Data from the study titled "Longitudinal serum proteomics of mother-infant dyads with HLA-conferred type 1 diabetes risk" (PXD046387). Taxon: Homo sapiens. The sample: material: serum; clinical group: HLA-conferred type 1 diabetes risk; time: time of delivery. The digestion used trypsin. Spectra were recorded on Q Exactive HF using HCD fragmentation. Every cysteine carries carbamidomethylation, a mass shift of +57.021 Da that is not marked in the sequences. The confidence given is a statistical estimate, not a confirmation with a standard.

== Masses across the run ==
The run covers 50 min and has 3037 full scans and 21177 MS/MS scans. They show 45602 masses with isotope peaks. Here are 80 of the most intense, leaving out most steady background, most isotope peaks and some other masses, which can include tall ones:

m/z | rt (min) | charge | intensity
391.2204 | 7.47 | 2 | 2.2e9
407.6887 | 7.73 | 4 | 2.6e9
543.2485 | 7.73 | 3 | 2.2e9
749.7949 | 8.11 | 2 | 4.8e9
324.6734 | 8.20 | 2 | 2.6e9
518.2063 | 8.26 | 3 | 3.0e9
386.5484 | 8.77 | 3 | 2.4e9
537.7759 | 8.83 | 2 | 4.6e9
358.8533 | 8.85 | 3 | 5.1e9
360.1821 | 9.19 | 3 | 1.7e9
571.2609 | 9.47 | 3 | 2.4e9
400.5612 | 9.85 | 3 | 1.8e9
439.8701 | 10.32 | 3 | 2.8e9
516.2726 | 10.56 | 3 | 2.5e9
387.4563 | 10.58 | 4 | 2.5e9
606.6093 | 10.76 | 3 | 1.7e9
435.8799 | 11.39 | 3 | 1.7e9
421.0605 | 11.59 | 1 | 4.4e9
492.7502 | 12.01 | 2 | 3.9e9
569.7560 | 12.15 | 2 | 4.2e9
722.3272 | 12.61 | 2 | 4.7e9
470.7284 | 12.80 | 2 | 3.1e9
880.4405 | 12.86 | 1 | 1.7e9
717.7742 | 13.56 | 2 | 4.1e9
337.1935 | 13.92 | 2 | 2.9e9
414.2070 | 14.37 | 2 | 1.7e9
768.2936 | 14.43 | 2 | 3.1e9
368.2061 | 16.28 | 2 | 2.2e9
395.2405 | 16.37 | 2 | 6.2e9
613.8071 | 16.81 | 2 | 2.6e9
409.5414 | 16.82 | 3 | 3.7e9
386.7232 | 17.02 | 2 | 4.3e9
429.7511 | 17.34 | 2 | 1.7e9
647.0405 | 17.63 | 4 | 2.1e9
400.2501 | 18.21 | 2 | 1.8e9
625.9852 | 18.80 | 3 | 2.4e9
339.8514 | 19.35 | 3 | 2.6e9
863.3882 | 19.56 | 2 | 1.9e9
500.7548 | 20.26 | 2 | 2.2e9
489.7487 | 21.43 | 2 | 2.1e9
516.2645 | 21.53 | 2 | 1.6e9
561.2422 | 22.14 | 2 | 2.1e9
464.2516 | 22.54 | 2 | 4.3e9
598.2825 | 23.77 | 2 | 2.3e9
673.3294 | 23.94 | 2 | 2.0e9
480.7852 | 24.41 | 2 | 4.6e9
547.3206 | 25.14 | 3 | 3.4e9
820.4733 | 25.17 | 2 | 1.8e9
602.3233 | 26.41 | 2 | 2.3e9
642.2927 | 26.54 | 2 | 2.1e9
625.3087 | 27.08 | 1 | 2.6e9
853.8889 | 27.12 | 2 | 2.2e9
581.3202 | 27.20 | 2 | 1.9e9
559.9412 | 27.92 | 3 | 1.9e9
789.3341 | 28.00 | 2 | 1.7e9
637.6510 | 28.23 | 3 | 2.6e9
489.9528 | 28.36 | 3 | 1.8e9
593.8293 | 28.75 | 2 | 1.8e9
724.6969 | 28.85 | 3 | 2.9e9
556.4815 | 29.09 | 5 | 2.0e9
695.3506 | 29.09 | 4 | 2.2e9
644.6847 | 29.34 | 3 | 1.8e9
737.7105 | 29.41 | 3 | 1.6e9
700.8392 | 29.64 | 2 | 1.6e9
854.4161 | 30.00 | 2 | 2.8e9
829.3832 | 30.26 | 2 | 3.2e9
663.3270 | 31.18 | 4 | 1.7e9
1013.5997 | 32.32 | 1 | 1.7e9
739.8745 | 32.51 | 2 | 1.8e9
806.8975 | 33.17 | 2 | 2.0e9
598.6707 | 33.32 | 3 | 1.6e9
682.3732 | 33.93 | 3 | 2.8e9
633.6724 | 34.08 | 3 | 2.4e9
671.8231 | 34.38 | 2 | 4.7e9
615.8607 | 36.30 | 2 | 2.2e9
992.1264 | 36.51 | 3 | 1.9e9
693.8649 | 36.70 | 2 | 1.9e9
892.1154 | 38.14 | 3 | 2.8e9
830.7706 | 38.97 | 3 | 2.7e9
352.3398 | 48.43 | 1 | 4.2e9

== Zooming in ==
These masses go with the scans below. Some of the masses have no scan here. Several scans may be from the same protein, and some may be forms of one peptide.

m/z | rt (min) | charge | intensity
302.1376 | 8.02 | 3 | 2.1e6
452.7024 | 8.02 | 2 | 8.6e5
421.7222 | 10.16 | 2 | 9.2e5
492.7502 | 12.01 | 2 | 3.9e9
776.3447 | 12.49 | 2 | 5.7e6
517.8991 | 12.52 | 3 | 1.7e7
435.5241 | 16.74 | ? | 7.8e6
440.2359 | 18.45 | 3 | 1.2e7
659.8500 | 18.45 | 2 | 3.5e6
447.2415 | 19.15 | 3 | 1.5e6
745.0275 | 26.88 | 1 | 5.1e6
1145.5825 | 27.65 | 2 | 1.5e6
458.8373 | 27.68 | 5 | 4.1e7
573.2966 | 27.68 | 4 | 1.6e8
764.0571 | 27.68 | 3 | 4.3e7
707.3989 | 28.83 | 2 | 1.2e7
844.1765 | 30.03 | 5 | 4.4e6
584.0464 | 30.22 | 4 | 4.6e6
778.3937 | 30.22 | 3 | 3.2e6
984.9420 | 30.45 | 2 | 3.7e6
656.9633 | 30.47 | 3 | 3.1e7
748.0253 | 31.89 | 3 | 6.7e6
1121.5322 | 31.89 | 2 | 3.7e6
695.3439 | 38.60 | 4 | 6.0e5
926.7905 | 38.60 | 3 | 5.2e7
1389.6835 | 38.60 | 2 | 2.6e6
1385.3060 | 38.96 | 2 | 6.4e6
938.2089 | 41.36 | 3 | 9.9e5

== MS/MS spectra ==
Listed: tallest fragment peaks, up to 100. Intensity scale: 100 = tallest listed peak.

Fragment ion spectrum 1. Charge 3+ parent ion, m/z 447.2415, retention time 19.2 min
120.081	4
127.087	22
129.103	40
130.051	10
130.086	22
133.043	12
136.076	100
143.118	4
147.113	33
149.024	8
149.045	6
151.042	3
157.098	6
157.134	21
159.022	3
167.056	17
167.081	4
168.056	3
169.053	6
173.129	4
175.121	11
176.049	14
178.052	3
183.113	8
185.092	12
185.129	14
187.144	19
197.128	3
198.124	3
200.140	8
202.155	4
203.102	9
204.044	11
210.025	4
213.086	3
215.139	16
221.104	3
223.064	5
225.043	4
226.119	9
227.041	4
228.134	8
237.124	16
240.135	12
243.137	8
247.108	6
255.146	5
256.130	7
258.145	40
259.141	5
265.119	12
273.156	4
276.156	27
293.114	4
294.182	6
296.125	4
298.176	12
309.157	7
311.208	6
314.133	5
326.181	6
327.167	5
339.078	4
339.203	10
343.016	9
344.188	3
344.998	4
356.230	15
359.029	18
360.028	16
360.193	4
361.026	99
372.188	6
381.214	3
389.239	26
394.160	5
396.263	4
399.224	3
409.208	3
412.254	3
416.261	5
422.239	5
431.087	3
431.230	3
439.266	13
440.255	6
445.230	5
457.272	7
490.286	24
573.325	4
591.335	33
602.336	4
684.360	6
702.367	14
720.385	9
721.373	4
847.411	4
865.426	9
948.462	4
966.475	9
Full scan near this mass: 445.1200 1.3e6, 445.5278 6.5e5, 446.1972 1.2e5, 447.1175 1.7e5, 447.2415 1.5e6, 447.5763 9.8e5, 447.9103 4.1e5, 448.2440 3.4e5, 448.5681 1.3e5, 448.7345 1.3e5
Ions assigned:
129.103 → a1
130.086 → y1-NH3
136.076 → imm(Y)
147.113 → y1
157.098 → b1
185.092 → int(TT-H2O)
187.144 → int(TL-CO)
197.128 → int(TL-H2O)
200.140 → a2
203.102 → int(TT)
215.139 → int(TL)
228.134 → b2
237.124 → int(TY-CO)
247.108 → int(TY-H2O)
258.145 → y2-H2O
265.119 → int(TY)
276.156 → y2
293.114 → int(YE)
339.203 → b3-NH3
356.230 → b3
389.239 → y3
394.160 → int(TYE)
439.266 → b4-H2O
440.255 → b4-NH3
445.230 → int(ETTL)
457.272 → b4
490.286 → y4
573.325 → y5-H2O
591.335 → y5
602.336 → b5-H2O
702.367 → y6-H2O
720.385 → y6
865.426 → y7-H2O
966.475 → y8-H2O
ID: [Carbamyl]-LAKTYETTLEK (prob. 85%) / none of these (prob. 15%)
Protein: Albumin (ALB, P02768)

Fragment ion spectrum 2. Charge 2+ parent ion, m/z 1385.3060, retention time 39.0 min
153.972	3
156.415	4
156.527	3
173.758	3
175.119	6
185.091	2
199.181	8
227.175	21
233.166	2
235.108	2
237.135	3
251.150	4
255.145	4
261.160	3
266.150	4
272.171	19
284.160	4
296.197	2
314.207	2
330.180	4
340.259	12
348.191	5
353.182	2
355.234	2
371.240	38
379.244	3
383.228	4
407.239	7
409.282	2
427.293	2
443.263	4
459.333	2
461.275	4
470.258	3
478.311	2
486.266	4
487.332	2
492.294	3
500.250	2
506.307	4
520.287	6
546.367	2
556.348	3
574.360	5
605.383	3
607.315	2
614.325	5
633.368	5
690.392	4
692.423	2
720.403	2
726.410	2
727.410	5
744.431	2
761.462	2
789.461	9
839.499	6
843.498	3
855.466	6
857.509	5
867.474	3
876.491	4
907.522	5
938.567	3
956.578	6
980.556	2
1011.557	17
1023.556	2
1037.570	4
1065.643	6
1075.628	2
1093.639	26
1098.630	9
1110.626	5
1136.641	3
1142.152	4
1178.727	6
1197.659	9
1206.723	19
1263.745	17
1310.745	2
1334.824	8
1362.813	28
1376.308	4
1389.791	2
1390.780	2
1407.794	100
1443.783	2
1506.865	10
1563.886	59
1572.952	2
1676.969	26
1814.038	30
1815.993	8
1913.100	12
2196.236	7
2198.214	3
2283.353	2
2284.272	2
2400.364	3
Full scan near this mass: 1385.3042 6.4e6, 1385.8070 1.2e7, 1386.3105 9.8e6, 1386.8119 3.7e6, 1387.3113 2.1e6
Ions assigned:
175.119 → y1
185.091 → int(SP)
199.181 → a2
227.175 → b2
233.166 → int(LF-CO)
235.108 → int(FS)
237.135 → int(VH)
251.150 → int(HL)
255.145 → y2-NH3
261.160 → int(LF)
266.150 → int(PSV-H2O)
272.171 → y2
284.160 → int(PSV)
330.180 → int(LFS-H2O)
340.259 → b3
348.191 → int(LFS)
371.240 → y3
383.228 → int(PSVV)
407.239 → int(VHLG)
459.333 → a4
461.275 → int(LLFS)
486.266 → y4
487.332 → b4
520.287 → int(PSVVH)
546.367 → a5
556.348 → b5-H2O
574.360 → b5
614.325 → y5
633.368 → int(PSVVHL)
727.410 → y6
839.499 → b8-H2O
855.466 → y7
857.509 → b8
907.522 → y17 2+
938.567 → b9-H2O
956.578 → b9
1011.557 → y9
1065.643 → a10
1075.628 → b10-H2O
1093.639 → b10
1098.630 → y21 2+
1110.626 → y10
1142.152 → y22 2+
1178.727 → a11
1197.659 → y11
1206.723 → b11
1263.745 → b12
1310.745 → y12
1334.824 → a13
1362.813 → b13
1376.308 → precursor-H2O 2+
1389.791 → y13-H2O
1390.780 → y13-NH3
1407.794 → y13
1506.865 → y14
1563.886 → y15
1572.952 → b15
1676.969 → y16
1814.038 → y17
1913.100 → y18
2196.236 → y21
ID: LLLFSPSVVHLGVPLSVGVQLQDVPR (prob. 99%)
Protein: Complement C4-B (C4B, P0C0L5) (or a close relative)

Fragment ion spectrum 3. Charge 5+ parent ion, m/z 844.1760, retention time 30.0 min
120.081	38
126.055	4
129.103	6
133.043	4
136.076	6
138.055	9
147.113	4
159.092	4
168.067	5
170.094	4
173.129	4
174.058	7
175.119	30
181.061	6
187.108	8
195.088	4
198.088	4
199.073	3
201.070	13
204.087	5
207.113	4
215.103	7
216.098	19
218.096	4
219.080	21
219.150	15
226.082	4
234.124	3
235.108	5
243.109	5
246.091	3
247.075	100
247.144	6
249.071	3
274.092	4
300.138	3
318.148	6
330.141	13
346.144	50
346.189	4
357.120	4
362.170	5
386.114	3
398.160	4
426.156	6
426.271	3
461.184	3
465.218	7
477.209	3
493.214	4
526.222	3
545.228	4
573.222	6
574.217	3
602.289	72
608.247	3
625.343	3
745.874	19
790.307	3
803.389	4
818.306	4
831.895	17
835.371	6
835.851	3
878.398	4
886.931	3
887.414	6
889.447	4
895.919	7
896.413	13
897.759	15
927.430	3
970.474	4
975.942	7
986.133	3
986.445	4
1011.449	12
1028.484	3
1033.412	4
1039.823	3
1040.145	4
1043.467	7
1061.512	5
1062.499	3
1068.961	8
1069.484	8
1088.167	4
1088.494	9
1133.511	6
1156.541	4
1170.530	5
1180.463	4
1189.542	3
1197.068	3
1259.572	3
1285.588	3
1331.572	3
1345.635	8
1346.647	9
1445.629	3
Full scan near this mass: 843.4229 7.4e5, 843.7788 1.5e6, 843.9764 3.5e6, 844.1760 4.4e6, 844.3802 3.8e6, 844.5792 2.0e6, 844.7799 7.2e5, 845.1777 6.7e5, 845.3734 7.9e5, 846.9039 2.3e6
Ions assigned:
120.081 → imm(F)
133.043 → imm(C(cam))
175.119 → y1
187.108 → int(DV-CO)
195.088 → int(GH)
198.088 → int(SQ-H2O)
207.113 → int(FS-CO)
215.103 → int(DV)
216.098 → int(SQ)
218.096 → int(NM-CO)
219.080 → a2
219.150 → int(VF-CO)
235.108 → int(FS)
243.109 → int(QN)
246.091 → int(NM)
247.075 → b2
247.144 → int(VF)
318.148 → a3
330.141 → int(SQN)
346.144 → b3
362.170 → int(DVF)
426.156 → int(CAGH)
426.271 → int(PSLK)
461.184 → int(SQNM)
465.218 → a4
477.209 → int(FSQN)
493.214 → b4
602.289 → y5
745.874 → y14 2+
803.389 → y15 2+
831.895 → y16 2+
886.931 → y17-H2O 2+
887.414 → y17-NH3 2+
895.919 → y17 2+
896.413 → y17 2+ isotope
975.942 → b17 2+
1011.449 → y19 2+
1068.961 → y20 2+
1088.167 → y30 3+
1088.494 → b19-H2O 2+
1197.068 → y22 2+
1345.635 → y25 2+
ID: MDVFSQNMFCAGHPSLKQDACQGDSGGVFAVRDPNTDR isolated at M+2 (prob. 65%) / MDVFSQN[Deamidated]MFCAGHPSLKQDACQGDSGGVFAVRDPNTDR isolated at M+1 (prob. 20%) / none of these (prob. 15%)
Protein: Complement C1r subcomponent (C1R, P00736)

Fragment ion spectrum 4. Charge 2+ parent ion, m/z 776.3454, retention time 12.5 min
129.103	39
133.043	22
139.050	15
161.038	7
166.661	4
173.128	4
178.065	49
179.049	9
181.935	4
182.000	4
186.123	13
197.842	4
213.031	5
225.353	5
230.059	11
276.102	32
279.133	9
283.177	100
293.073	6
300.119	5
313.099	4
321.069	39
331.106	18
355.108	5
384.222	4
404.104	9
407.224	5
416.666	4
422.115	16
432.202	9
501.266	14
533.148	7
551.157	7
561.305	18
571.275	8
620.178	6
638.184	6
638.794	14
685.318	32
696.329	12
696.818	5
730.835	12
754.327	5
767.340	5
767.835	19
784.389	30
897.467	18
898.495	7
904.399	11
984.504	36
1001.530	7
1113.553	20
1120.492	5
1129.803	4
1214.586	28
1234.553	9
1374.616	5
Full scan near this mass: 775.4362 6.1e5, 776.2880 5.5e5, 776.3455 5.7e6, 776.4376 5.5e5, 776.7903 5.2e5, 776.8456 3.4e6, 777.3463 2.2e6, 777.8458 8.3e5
Ions assigned:
133.043 → a1
161.038 → y1-H2O
179.049 → y1
276.102 → y2
293.073 → a2
321.069 → b2
404.104 → b3-H2O
422.115 → b3
432.202 → y3
501.266 → y8 2+
533.148 → b4-H2O
551.157 → b4
571.275 → y4-NH3
620.178 → b5-H2O
638.184 → b5
638.794 → b10 2+
685.318 → y5-NH3
696.329 → y11 2+
767.340 → precursor-H2O 2+
767.835 → precursor-NH3 2+
784.389 → y6-NH3
897.467 → y7-NH3
984.504 → y8-NH3
1001.530 → y8
1113.553 → y9-NH3
1120.492 → b9
1214.586 → y10-NH3
1374.616 → y11-NH3
ID: CCTESLVNRRPC (prob. 99%)
Protein: Albumin (ALB, P02768)

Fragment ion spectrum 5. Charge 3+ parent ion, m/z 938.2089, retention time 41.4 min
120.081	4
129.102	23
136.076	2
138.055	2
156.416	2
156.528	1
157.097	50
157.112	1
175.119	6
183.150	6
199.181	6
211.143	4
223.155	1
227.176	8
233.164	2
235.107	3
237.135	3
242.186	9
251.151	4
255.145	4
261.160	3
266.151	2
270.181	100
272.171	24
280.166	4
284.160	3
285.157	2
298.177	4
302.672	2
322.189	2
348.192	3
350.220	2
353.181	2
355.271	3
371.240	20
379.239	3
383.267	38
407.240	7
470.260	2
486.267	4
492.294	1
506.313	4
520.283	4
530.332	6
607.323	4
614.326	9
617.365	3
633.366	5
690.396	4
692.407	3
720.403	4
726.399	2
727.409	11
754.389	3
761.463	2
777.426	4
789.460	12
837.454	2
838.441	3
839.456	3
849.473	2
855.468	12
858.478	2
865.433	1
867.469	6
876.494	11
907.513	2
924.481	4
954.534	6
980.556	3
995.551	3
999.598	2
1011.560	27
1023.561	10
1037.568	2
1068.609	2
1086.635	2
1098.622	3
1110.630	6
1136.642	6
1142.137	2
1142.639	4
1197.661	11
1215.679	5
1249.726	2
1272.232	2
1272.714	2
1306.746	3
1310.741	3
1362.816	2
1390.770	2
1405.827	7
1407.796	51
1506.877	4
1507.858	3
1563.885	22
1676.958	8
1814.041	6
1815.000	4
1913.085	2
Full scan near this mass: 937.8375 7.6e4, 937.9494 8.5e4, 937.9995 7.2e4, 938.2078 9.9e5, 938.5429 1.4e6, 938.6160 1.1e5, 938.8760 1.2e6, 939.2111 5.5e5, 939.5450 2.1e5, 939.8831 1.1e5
Against scan 2, the neutral mass is about 43.01 Da heavier. The peaks in common include scan 2's y14, y15, y16, y17, y17 2+, y18, y21 2+ and y22 2+. Shifted by that mass: that scan's b2 to 270.181, b3 to 383.267, b4 to 530.332, b5 to 617.365, b9 to 999.598.
Ions assigned:
120.081 → imm(F)
129.102 → a1
157.097 → b1
175.119 → y1
183.150 → int(PL-CO)
199.181 → int(LL-CO)
211.143 → int(PL)
223.155 → int(HL-CO)
227.176 → int(LL)
233.164 → int(LF-CO)
235.107 → int(FS)
237.135 → int(VH)
242.186 → a2
251.151 → int(HL)
255.145 → y2-NH3
261.160 → int(LF)
266.151 → int(PSV-H2O)
270.181 → b2
272.171 → y2
280.166 → int(PLS-H2O)
284.160 → int(PSV)
285.157 → int(GVQ)
298.177 → int(PLS)
348.192 → int(LFS)
350.220 → int(VHL)
355.271 → a3
371.240 → y3
383.267 → b3
407.240 → int(VHLG)
486.267 → y4
530.332 → b4
614.326 → y5
617.365 → b5
727.409 → y6
837.454 → y7-H2O
838.441 → y7-NH3
855.468 → y7
907.513 → y17 2+
954.534 → y8
999.598 → b9
1011.560 → y9
1098.622 → y21 2+
1110.630 → y10
1136.642 → b10
1142.137 → y22 2+
1142.639 → y22 2+ isotope
1197.661 → y11
1215.679 → y23 2+
1249.726 → b11
1272.232 → y24 2+
1306.746 → b12
1310.741 → y12
1390.770 → y13-NH3
1405.827 → b13
1407.796 → y13
1506.877 → y14
1563.885 → y15
1676.958 → y16
1814.041 → y17
1913.085 → y18
ID: [Carbamyl]-LLLFSPSVVHLGVPLSVGVQLQDVPR (prob. 90%)
Protein: Complement C4-B (C4B, P0C0L5) (or a close relative)

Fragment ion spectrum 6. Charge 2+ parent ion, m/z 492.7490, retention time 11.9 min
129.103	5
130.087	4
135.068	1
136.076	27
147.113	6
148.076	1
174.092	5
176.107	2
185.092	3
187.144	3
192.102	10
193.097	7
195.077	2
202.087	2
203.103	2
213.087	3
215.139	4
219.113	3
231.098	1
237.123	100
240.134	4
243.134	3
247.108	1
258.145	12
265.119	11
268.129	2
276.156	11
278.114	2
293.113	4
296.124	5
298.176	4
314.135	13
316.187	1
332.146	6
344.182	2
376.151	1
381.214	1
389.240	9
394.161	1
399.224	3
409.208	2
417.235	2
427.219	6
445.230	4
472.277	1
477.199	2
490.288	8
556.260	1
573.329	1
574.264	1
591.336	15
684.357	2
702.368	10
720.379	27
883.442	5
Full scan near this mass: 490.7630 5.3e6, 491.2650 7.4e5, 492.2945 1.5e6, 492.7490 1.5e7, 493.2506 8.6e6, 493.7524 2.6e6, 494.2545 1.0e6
Compared with scan 1, the neutral mass is about 355.22 Da lighter. Shared peaks include scan 1's y1, y2, y3, y4, y5 and y6.
Ions assigned:
129.103 → y1-H2O
130.087 → y1-NH3
136.076 → imm(Y)
147.113 → y1
185.092 → int(TT-H2O)
187.144 → int(TL-CO)
203.103 → int(TT)
213.087 → int(ET-H2O)
215.139 → int(TL)
231.098 → int(ET)
237.123 → a2
243.134 → int(LE)
247.108 → b2-H2O
258.145 → y2-H2O
265.119 → b2
276.156 → y2
293.113 → int(YE)
298.176 → int(TTL-H2O)
314.135 → int(ETT-H2O)
316.187 → int(TTL)
332.146 → int(ETT)
344.182 → int(TLE)
376.151 → b3-H2O
389.240 → y3
394.161 → b3
445.230 → int(ETTL)
472.277 → y4-H2O
477.199 → b4-H2O
490.288 → y4
573.329 → y5-H2O
591.336 → y5
702.368 → y6-H2O
720.379 → y6
883.442 → y7
ID: TYETTLEK (prob. 99%)
Protein: Albumin (ALB, P02768)

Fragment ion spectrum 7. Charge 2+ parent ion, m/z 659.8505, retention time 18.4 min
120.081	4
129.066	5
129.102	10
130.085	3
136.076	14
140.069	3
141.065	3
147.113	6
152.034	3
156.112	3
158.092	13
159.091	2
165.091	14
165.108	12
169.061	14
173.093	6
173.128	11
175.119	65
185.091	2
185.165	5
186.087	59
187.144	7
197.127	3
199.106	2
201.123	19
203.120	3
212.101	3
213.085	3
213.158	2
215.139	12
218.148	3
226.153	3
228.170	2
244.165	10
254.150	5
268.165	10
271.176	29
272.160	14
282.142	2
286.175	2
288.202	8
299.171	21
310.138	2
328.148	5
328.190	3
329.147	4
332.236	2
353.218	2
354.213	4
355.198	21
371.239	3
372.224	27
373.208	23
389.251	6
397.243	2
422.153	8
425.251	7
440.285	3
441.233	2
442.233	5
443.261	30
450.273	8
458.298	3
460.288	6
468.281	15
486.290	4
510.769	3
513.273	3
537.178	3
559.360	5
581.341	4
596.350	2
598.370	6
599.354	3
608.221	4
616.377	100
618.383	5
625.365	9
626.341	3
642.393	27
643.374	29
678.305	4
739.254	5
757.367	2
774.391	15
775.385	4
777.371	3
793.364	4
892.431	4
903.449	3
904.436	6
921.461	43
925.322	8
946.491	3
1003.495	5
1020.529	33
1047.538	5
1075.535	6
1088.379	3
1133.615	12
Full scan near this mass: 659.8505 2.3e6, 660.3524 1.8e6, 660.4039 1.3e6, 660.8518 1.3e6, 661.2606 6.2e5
Ions assigned:
120.081 → imm(F)
129.102 → y1-H2O
130.085 → y1-NH3
147.113 → y1
158.092 → a2
169.061 → b2-NH3
186.087 → b2
226.153 → y2-H2O
244.165 → y2
271.176 → a3
282.142 → b3-NH3
299.171 → b3
355.198 → y3-H2O
373.208 → y3
510.769 → y8 2+
757.367 → y6-NH3
774.391 → y6
903.449 → y7-H2O
904.436 → y7-NH3
921.461 → y7
946.491 → b8
1003.495 → y8-NH3
1020.529 → y8
1047.538 → a9
1075.535 → b9
1133.615 → y9
ID: GQIVFMNREPK (prob. 99%)
Protein: Complement C4-B (C4B, P0C0L5) (or a close relative)

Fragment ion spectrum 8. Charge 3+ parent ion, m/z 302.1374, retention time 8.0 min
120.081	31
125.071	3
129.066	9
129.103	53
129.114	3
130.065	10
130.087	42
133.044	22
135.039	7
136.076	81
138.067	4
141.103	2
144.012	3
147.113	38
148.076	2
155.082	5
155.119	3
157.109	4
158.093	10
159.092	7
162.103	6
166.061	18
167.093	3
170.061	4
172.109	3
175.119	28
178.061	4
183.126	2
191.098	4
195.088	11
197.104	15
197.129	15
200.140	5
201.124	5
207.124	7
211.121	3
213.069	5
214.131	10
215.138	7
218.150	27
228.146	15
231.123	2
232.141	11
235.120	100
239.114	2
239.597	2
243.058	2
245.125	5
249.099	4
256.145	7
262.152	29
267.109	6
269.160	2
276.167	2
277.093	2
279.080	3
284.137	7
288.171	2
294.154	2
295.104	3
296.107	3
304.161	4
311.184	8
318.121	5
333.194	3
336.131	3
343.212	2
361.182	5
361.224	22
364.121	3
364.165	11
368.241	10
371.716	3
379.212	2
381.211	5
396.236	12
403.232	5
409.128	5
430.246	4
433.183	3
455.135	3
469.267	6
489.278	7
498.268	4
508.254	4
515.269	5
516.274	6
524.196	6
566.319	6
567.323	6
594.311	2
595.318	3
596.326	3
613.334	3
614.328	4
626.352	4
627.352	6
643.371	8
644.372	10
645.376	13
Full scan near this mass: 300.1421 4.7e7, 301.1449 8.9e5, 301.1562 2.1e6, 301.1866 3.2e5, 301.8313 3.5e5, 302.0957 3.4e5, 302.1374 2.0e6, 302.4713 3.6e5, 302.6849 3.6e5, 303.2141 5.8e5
Ions assigned:
129.103 → y1-H2O
130.087 → y1-NH3
133.044 → imm(C(cam))
136.076 → imm(Y)
147.113 → y1
200.140 → y2-H2O
201.124 → y2-NH3
207.124 → a2
218.150 → y2
235.120 → b2
364.165 → b3
381.211 → y3
524.196 → b4
ID: PHECYAK (prob. 95%)
Protein: Albumin (ALB, P02768)

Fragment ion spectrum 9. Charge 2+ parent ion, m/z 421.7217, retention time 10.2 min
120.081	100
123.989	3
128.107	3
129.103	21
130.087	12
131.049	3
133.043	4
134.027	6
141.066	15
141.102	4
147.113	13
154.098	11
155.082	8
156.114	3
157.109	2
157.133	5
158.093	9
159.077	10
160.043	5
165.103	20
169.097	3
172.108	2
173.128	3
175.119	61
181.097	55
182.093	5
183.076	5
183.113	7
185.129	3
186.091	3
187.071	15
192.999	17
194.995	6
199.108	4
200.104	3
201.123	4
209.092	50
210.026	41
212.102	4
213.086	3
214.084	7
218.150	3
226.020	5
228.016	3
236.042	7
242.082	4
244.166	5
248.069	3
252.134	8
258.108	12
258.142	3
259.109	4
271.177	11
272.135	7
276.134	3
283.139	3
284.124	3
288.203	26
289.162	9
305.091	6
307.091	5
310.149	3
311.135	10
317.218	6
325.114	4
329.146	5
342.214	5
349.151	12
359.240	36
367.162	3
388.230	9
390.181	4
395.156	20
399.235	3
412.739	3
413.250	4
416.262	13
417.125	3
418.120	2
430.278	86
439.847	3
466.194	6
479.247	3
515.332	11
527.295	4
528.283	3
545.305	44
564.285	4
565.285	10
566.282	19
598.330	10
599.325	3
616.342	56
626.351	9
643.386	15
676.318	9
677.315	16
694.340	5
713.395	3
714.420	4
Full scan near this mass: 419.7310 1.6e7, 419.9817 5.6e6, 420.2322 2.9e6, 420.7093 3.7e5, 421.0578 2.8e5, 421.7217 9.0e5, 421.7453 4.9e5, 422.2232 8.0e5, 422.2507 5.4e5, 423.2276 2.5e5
Ions assigned:
157.109 → y1-H2O
158.093 → y1-NH3
175.119 → y1
199.108 → a2
209.092 → b2-H2O
258.108 → int(ADA)
271.177 → y2-NH3
284.124 → int(PAD)
288.203 → y2
329.146 → int(ADAA)
342.214 → y3-NH3
359.240 → y3
395.156 → b4-H2O
413.250 → y4-NH3
430.278 → y4
466.194 → b5-H2O
527.295 → y5-H2O
528.283 → y5-NH3
545.305 → y5
598.330 → y6-H2O
616.342 → y6
713.395 → y7
ID: EPADAAIR (prob. 99%)
Protein: Mannosyl-oligosaccharide 1,2-alpha-mannosidase IA (MAN1A1, P33908)

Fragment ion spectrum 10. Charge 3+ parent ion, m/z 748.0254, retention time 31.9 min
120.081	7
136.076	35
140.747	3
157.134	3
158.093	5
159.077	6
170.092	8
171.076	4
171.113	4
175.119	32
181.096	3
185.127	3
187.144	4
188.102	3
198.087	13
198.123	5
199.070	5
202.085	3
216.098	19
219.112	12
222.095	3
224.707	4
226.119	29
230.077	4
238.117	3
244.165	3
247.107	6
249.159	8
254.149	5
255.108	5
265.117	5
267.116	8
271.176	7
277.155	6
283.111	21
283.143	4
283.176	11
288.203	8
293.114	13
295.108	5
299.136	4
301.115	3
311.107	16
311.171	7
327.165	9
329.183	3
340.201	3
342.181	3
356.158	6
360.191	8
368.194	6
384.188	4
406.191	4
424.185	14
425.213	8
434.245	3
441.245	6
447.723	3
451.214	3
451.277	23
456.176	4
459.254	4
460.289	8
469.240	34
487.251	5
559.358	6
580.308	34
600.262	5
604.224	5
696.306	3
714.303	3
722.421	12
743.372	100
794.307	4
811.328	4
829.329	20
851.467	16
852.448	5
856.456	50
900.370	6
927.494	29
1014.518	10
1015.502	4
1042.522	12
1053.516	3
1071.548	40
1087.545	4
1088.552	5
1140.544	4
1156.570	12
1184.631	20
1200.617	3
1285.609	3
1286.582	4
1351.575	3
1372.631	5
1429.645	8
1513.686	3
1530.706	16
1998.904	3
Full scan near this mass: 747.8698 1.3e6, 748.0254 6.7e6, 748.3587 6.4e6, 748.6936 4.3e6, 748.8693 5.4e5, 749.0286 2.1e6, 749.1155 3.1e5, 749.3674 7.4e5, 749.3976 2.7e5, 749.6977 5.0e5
Ions assigned:
136.076 → imm(Y)
157.134 → int(AL-CO)
158.093 → y1-NH3
159.077 → int(GT)
171.113 → int(LG)
175.119 → y1
185.127 → int(AL)
188.102 → a3
198.087 → b3-H2O
198.123 → int(PQ-CO)
202.085 → int(ND-CO)
216.098 → b3
226.119 → int(PQ)
230.077 → int(ND)
249.159 → int(LY-CO)
265.117 → int(YE-CO)
271.176 → y2-NH3
277.155 → int(LY)
288.203 → y2
293.114 → int(YE)
301.115 → int(NDA)
311.171 → b4-H2O
327.165 → int(TPQ)
329.183 → b4
368.194 → b5-H2O
384.188 → int(GTPQ)
434.245 → y3-NH3
456.176 → int(YEY)
459.254 → a6
469.240 → b6-H2O
487.251 → b6
580.308 → y4
600.262 → int(PQTGSE)
743.372 → y5
856.456 → y6
927.494 → y7
1042.522 → y8
1156.570 → y9
1285.609 → y10
1372.631 → y11
1513.686 → y13-NH3
1530.706 → y13
ID: GGTLGTPQTGSENDALYEYLR (prob. 99%)
Protein: Tetranectin (CLEC3B, P05452)
Another precursor seems to contribute: M[Oxidation]YLGYEYVTAIR (2+, m/z 747.87): b2 311.107, y4 460.289, y5 559.358, y6 722.421, y7 851.467, y9 1071.548, y10 1184.631

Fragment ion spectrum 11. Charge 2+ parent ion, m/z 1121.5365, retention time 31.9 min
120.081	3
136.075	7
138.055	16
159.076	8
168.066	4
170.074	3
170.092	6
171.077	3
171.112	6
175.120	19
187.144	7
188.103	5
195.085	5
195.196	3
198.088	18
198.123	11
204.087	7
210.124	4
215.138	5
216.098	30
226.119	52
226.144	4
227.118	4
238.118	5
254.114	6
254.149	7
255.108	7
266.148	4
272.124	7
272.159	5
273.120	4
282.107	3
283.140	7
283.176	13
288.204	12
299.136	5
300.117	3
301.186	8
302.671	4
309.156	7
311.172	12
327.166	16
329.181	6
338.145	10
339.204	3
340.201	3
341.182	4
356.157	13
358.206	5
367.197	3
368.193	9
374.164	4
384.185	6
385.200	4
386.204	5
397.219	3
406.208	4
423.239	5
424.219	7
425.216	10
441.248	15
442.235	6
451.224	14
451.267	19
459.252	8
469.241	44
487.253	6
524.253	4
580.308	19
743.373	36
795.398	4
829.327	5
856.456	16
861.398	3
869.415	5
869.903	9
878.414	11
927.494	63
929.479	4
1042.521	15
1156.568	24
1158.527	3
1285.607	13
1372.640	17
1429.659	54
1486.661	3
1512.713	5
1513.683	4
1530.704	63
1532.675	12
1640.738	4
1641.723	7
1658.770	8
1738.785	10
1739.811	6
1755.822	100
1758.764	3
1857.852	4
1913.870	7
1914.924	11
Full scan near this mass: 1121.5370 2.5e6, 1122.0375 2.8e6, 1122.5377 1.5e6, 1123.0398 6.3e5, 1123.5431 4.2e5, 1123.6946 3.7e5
The same neutral mass as scan 10, at another charge and at about the same time. The peaks in common include scan 10's y5, y6, y7, y8, y9, y10, y11 and y13.
Ions assigned:
136.075 → imm(Y)
159.076 → int(GT)
171.112 → int(LG)
175.120 → y1
187.144 → int(TL-CO)
188.103 → a3
198.088 → b3-H2O
198.123 → int(PQ-CO)
215.138 → int(TL)
216.098 → b3
226.119 → int(PQ)
254.149 → int(GTL-H2O)
272.159 → int(GTL)
288.204 → y2
301.186 → a4
309.156 → int(TPQ-H2O)
311.172 → b4-H2O
327.166 → int(TPQ)
329.181 → b4
358.206 → a5
368.193 → b5-H2O
374.164 → int(QTGS)
384.185 → int(GTPQ)
386.204 → b5
451.267 → y3
469.241 → b6-H2O
487.253 → b6
580.308 → y4
743.373 → y5
795.398 → b9-H2O
856.456 → y6
869.415 → y15-H2O 2+
869.903 → y15-NH3 2+
878.414 → y15 2+
927.494 → y7
1042.521 → y8
1156.568 → y9
1285.607 → y10
1372.640 → y11
1429.659 → y12
1513.683 → y13-NH3
1530.704 → y13
1658.770 → y14
1738.785 → y15-NH3
1755.822 → y15
ID: GGTLGTPQTGSENDALYEYLR (prob. 99%)
Protein: Tetranectin (CLEC3B, P05452)

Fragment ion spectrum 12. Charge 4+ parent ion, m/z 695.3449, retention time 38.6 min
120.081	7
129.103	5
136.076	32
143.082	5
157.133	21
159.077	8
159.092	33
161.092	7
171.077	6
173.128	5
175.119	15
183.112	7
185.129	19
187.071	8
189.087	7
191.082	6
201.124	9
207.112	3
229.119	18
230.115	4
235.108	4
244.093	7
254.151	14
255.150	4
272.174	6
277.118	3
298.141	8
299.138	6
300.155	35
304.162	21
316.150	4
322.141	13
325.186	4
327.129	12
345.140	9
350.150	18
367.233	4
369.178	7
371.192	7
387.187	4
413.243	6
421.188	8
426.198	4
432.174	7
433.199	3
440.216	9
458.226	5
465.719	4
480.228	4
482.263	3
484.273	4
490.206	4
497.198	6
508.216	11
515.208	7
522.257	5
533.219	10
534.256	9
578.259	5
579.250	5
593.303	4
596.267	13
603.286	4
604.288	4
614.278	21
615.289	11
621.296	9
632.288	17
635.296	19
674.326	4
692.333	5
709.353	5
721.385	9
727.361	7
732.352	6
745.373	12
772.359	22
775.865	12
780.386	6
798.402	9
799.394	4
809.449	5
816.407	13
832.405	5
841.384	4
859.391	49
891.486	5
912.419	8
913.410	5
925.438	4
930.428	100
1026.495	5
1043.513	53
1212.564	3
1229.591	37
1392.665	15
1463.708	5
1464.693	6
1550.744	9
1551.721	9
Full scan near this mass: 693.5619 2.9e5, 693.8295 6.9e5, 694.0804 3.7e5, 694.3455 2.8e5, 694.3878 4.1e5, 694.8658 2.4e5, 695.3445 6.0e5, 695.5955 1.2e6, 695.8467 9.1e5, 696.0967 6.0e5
Ions assigned:
136.076 → imm(Y)
157.133 → int(IA-CO)
159.077 → int(SA)
159.092 → imm(W)
161.092 → a2
171.077 → b2-H2O
173.128 → int(TV-CO)
175.119 → y1
183.112 → int(TV-H2O)
185.129 → int(IA)
187.071 → int(DA)
189.087 → b2
201.124 → int(TV)
207.112 → int(AY-CO)
229.119 → int(LD)
230.115 → int(TQ)
235.108 → int(AY)
244.093 → int(QD)
298.141 → int(DTV-H2O)
299.138 → b3-H2O
300.155 → int(ALD)
304.162 → y2
316.150 → int(DTV)
322.141 → int(SAY)
327.129 → int(TQD-H2O)
345.140 → int(TQD)
350.150 → int(YW)
371.192 → int(ALDA)
387.187 → int(DALS)
413.243 → int(IALD)
421.188 → y7-H2O 2+
432.174 → b4
433.199 → y3
465.719 → y8 2+
508.216 → int(SAYW)
515.208 → b5-H2O
522.257 → y9 2+
533.219 → b5
534.256 → y4
614.278 → b6-H2O
615.289 → y10 2+
632.288 → b6
635.296 → y5
727.361 → b7-H2O
732.352 → y12 2+
745.373 → b7
772.359 → y6
775.865 → y13 2+
798.402 → b8-H2O
799.394 → b8-NH3
816.407 → b8
832.405 → y14 2+
841.384 → y7-H2O
859.391 → y7
912.419 → y8-H2O
913.410 → y8-NH3
925.438 → y16 2+
930.428 → y8
1026.495 → b10-H2O
1043.513 → y9
1212.564 → y10-NH3
1229.591 → y10
1392.665 → y11
1463.708 → y12
1550.744 → y13
ID: STQDTVIALDALSAYWIASHTTEER (prob. 99%)
Protein: Complement C4-B (C4B, P0C0L5) (or a close relative)

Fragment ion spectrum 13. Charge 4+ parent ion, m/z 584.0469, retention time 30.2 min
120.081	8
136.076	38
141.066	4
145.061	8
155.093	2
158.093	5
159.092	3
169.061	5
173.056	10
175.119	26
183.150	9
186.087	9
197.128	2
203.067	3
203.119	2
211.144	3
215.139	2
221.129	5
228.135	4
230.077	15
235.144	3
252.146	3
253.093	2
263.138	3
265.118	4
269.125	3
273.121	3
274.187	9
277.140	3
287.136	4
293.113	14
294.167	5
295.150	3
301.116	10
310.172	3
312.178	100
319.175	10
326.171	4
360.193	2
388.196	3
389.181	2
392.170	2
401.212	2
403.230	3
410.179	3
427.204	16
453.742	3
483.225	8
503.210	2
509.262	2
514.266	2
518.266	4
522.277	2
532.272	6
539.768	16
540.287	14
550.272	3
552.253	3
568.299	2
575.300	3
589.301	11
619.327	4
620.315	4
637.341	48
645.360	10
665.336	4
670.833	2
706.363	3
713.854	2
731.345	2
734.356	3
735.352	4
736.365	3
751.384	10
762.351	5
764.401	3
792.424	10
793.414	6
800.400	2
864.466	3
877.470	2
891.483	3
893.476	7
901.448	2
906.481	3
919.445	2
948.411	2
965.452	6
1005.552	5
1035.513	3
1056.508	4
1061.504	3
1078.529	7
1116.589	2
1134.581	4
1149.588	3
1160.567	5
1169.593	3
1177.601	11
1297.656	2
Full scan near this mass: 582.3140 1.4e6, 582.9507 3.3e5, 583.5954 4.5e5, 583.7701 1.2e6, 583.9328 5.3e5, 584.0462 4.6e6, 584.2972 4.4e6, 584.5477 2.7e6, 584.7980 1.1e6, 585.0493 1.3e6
Ions assigned:
136.076 → imm(Y)
145.061 → a1
158.093 → y1-NH3
173.056 → b1
175.119 → y1
183.150 → int(PL-CO)
211.144 → int(PL)
228.135 → int(LN)
230.077 → b2
235.144 → int(VY-CO)
253.093 → int(DH)
263.138 → int(VY)
265.118 → int(YE-CO)
273.121 → a3
293.113 → int(YE)
294.167 → y2-H2O
295.150 → y2-NH3
301.116 → b3
310.172 → y5-H2O 2+
312.178 → y2
319.175 → y5 2+
326.171 → int(PLD)
410.179 → y3-NH3
427.204 → y3
483.225 → b8 2+
522.277 → y4-H2O
539.768 → b9 2+
540.287 → y4
552.253 → int(HREE)
589.301 → b10 2+
619.327 → y5-H2O
620.315 → y5-NH3
637.341 → y5
670.833 → b11 2+
734.356 → y6-NH3
735.352 → b12 2+
751.384 → y6
864.466 → y7
948.411 → b8-NH3
965.452 → b8
1061.504 → b9-NH3
1078.529 → b9
1160.567 → b10-NH3
1177.601 → b10
ID: [Carbamyl]-EGAIHREELVYELNPLDHR (prob. 90%)
Protein: Complement C4-B (C4B, P0C0L5) (or a close relative)

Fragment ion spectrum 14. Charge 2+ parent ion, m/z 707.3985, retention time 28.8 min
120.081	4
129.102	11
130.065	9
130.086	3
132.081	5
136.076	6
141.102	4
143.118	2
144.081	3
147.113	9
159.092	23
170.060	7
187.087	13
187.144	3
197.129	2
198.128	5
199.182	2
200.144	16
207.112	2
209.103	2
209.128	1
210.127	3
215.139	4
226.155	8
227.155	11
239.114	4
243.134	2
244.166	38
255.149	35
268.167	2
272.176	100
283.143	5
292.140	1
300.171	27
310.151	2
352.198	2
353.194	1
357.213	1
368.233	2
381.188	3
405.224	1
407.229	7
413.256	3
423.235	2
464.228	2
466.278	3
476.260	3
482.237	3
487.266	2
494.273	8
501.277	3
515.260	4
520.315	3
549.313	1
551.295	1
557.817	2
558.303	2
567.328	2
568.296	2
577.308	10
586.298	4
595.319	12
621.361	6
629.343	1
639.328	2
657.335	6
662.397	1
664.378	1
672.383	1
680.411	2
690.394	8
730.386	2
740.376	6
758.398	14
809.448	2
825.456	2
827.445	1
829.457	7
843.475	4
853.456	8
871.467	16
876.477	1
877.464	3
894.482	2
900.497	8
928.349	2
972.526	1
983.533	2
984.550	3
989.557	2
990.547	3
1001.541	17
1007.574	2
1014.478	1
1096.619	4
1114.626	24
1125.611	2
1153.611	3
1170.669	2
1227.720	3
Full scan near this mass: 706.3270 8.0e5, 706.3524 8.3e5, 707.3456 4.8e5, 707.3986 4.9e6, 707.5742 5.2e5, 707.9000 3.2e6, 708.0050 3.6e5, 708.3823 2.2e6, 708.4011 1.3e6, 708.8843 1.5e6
Ions assigned:
129.102 → y1-H2O
130.086 → y1-NH3
136.076 → imm(Y)
147.113 → y1
159.092 → imm(W)
187.144 → int(LT-CO)
197.129 → int(LT-H2O)
209.103 → int(AH)
215.139 → int(LT)
226.155 → y2-H2O
239.114 → int(HT)
244.166 → y2
272.176 → a2
292.140 → int(AHT-H2O)
300.171 → b2
310.151 → int(AHT)
352.198 → int(HTI)
357.213 → int(LTAA)
381.188 → int(TAAH)
407.229 → y3
413.256 → b3
423.235 → int(AHTI)
501.277 → y9 2+
515.260 → int(HTIY)
520.315 → y4
557.817 → y10 2+
567.328 → b5-H2O
621.361 → y5
829.457 → y7
876.477 → b8-H2O
894.482 → b8
900.497 → y8
983.533 → y9-H2O
989.557 → b9-H2O
1001.541 → y9
1007.574 → b9
1096.619 → y10-H2O
1114.626 → y10
1227.720 → y11
ID: WILTAAHTIYPK (prob. 50%) / WILTAAHTLYPK (prob. 50%)
Protein: Complement C1r subcomponent (C1R, P00736) (or a close relative)

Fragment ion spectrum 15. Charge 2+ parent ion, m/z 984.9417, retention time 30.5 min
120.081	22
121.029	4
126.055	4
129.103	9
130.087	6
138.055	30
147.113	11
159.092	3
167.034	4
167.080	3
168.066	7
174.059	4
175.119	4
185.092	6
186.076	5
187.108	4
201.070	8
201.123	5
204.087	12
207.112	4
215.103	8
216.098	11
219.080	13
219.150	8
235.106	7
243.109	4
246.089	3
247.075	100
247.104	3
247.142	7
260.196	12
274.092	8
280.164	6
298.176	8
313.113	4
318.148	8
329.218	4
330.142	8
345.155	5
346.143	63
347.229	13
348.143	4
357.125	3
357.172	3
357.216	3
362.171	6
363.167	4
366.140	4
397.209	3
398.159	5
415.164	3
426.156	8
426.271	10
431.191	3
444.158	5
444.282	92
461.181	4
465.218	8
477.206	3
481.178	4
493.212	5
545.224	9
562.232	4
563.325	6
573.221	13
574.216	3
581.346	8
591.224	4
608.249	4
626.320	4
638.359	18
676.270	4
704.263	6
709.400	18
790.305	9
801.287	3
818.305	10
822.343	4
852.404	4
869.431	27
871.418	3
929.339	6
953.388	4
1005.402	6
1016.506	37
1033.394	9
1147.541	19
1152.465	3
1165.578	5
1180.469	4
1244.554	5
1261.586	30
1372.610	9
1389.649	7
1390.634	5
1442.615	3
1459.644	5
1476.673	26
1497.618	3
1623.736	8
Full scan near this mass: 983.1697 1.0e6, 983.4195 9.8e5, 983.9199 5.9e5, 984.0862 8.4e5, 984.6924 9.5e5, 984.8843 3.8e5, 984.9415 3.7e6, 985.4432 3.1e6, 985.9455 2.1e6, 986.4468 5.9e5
Ions assigned:
120.081 → imm(F)
129.103 → y1-H2O
130.087 → y1-NH3
147.113 → y1
167.080 → int(PS-H2O)
185.092 → int(PS)
187.108 → int(DV-CO)
201.123 → int(SL)
207.112 → int(FS-CO)
215.103 → int(DV)
216.098 → int(SQ)
219.080 → a2
235.106 → int(FS)
243.109 → int(QN)
246.089 → int(NM)
247.075 → b2
260.196 → y2
280.164 → int(PSL-H2O)
298.176 → int(PSL)
318.148 → a3
329.218 → y3-H2O
330.142 → int(SQN)
345.155 → int(FSQ-H2O)
346.143 → b3
347.229 → y3
362.171 → int(DVF)
363.167 → int(FSQ)
426.156 → int(CAGH)
426.271 → y4-H2O
444.282 → y4
461.181 → int(SQNM)
465.218 → a4
477.206 → int(FSQN)
493.212 → b4
562.232 → b5-H2O
563.325 → y5-H2O
581.346 → y5
638.359 → y6
709.400 → y7
822.343 → b7
852.404 → y8-NH3
869.431 → y8
953.388 → b8
1016.506 → y9
1147.541 → y10
1244.554 → y11-NH3
1261.586 → y11
1372.610 → y12-NH3
1389.649 → y12
1459.644 → y13-NH3
1476.673 → y13
1623.736 → y14
ID: MDVFSQNMFCAGHPSLK (prob. 99%)
Protein: Complement C1r subcomponent (C1R, P00736)

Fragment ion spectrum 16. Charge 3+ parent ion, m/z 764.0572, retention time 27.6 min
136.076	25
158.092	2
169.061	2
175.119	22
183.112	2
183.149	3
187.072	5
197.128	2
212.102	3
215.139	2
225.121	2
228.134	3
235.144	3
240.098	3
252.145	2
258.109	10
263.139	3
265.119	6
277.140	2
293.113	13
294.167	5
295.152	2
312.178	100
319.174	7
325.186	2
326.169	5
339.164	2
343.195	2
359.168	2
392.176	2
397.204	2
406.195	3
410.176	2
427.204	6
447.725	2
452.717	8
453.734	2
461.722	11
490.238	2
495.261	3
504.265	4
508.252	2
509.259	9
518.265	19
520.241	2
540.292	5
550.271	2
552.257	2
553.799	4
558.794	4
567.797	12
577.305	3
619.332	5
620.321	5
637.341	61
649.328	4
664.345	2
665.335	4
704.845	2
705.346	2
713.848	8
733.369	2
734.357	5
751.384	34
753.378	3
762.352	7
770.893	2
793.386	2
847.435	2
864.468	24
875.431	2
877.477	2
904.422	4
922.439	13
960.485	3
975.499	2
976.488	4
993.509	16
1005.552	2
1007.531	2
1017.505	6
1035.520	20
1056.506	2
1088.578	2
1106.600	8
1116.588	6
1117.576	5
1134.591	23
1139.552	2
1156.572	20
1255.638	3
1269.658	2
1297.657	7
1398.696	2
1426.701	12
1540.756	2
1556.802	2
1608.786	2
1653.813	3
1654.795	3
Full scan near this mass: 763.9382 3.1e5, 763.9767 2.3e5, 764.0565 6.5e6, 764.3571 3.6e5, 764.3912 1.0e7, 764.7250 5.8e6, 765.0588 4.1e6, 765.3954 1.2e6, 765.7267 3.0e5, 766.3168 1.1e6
Compared with scan 13, the neutral mass is about 43.01 Da lighter. The peaks in common include scan 13's y1, y2, y3, y4, y5, y5 2+, y6 and y7. Shifted by that mass, divided by the ion's charge: scan 13's b2 to 187.072, b3 to 258.109, b8 to 922.439, b8 2+ to 461.722, b9 to 1035.520.
Ions assigned:
136.076 → imm(Y)
158.092 → y1-NH3
169.061 → b2-H2O
175.119 → y1
187.072 → b2
212.102 → int(NP)
228.134 → int(LN)
235.144 → int(VY-CO)
240.098 → b3-H2O
258.109 → b3
263.139 → int(VY)
265.119 → int(YE-CO)
293.113 → int(YE)
294.167 → y2-H2O
295.152 → y2-NH3
312.178 → y2
319.174 → y5 2+
325.186 → int(LNP)
326.169 → int(PLD)
397.204 → b7 2+
406.195 → int(YEL)
410.176 → y3-NH3
427.204 → y3
452.717 → b8-H2O 2+
461.722 → b8 2+
490.238 → b5-H2O
508.252 → b5
509.259 → b9-H2O 2+
518.265 → b9 2+
520.241 → int(YELN)
540.292 → y4
558.794 → b10-H2O 2+
567.797 → b10 2+
619.332 → y5-H2O
620.321 → y5-NH3
637.341 → y5
649.328 → b11 2+
664.345 → b6
704.845 → b12-H2O 2+
705.346 → b12-NH3 2+
713.848 → b12 2+
733.369 → y6-H2O
734.357 → y6-NH3
751.384 → y6
793.386 → b7
847.435 → y7-NH3
864.468 → y7
904.422 → b8-H2O
922.439 → b8
960.485 → y15 2+
975.499 → y8-H2O
976.488 → y8-NH3
993.509 → y8
1007.531 → a9
1017.505 → b9-H2O
1035.520 → b9
1106.600 → a10
1116.588 → b10-H2O
1117.576 → b10-NH3
1134.591 → b10
1139.552 → y9-NH3
1156.572 → y9
1255.638 → y10
1269.658 → a11
1297.657 → b11
1398.696 → a12
1426.701 → b12
1608.786 → y13-H2O
1653.813 → b14
ID: EGAIHREELVYELNPLDHR (prob. 99%)
Protein: Complement C4-B (C4B, P0C0L5) (or a close relative)

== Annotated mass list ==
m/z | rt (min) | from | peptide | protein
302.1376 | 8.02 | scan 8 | PHECYAK | ALB
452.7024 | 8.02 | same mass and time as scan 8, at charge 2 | PHECYAK | ALB
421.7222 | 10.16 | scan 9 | EPADAAIR | MAN1A1
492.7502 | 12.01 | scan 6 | TYETTLEK | ALB
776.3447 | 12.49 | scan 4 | CCTESLVNRRPC | ALB
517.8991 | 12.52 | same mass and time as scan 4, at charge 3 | CCTESLVNRRPC | ALB
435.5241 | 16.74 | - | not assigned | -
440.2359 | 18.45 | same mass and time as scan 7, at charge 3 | GQIVFMNREPK | C4B (or a close relative)
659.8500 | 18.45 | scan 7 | GQIVFMNREPK | C4B (or a close relative)
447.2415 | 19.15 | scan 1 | [Carbamyl]-LAKTYETTLEK | ALB
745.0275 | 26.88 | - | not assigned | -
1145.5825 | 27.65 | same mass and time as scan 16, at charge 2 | EGAIHREELVYELNPLDHR | C4B (or a close relative)
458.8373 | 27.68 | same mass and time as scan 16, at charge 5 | EGAIHREELVYELNPLDHR | C4B (or a close relative)
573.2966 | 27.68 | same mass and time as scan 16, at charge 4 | EGAIHREELVYELNPLDHR | C4B (or a close relative)
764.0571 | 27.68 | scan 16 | EGAIHREELVYELNPLDHR | C4B (or a close relative)
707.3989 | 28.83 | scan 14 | WILTAAHTIYPK (I or L uncertain) | C1R (or a close relative)
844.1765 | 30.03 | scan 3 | MDVFSQNMFCAGHPSLKQDACQGDSGGVFAVRDPNTDR isolated at M+2 (uncertain) | C1R
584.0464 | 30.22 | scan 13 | [Carbamyl]-EGAIHREELVYELNPLDHR | C4B (or a close relative)
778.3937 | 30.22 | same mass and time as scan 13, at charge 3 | [Carbamyl]-EGAIHREELVYELNPLDHR | C4B (or a close relative)
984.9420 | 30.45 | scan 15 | MDVFSQNMFCAGHPSLK | C1R
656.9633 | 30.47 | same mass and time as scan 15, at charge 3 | MDVFSQNMFCAGHPSLK | C1R
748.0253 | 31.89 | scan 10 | GGTLGTPQTGSENDALYEYLR | CLEC3B
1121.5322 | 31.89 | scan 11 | GGTLGTPQTGSENDALYEYLR | CLEC3B
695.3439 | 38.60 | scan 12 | STQDTVIALDALSAYWIASHTTEER | C4B (or a close relative)
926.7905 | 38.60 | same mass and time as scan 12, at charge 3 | STQDTVIALDALSAYWIASHTTEER | C4B (or a close relative)
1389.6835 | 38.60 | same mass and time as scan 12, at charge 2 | STQDTVIALDALSAYWIASHTTEER | C4B (or a close relative)
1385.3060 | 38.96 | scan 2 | LLLFSPSVVHLGVPLSVGVQLQDVPR | C4B (or a close relative)
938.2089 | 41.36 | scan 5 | [Carbamyl]-LLLFSPSVVHLGVPLSVGVQLQDVPR | C4B (or a close relative)

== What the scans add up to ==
- Scans 1, 4, 6 and 8: 4 peptides of Albumin (ALB, P02768). These scans cover residues 373-383, 390-396 and 500-511 of its 609 residues.
- Scans 2, 5, 7, 12, 13 and 16: 4 peptides of Complement C4-B (C4B, P0C0L5). These scans cover residues 23-48, 513-523, 936-954 and 1301-1325 of its 1744 residues. Each could also come from a close relative.
- Scans 3, 14 and 15: 3 peptides of Complement C1r subcomponent (C1R, P00736). These scans cover residues 496-507 and 630-667 of its 705 residues. 1 of the peptides could also come from a close relative.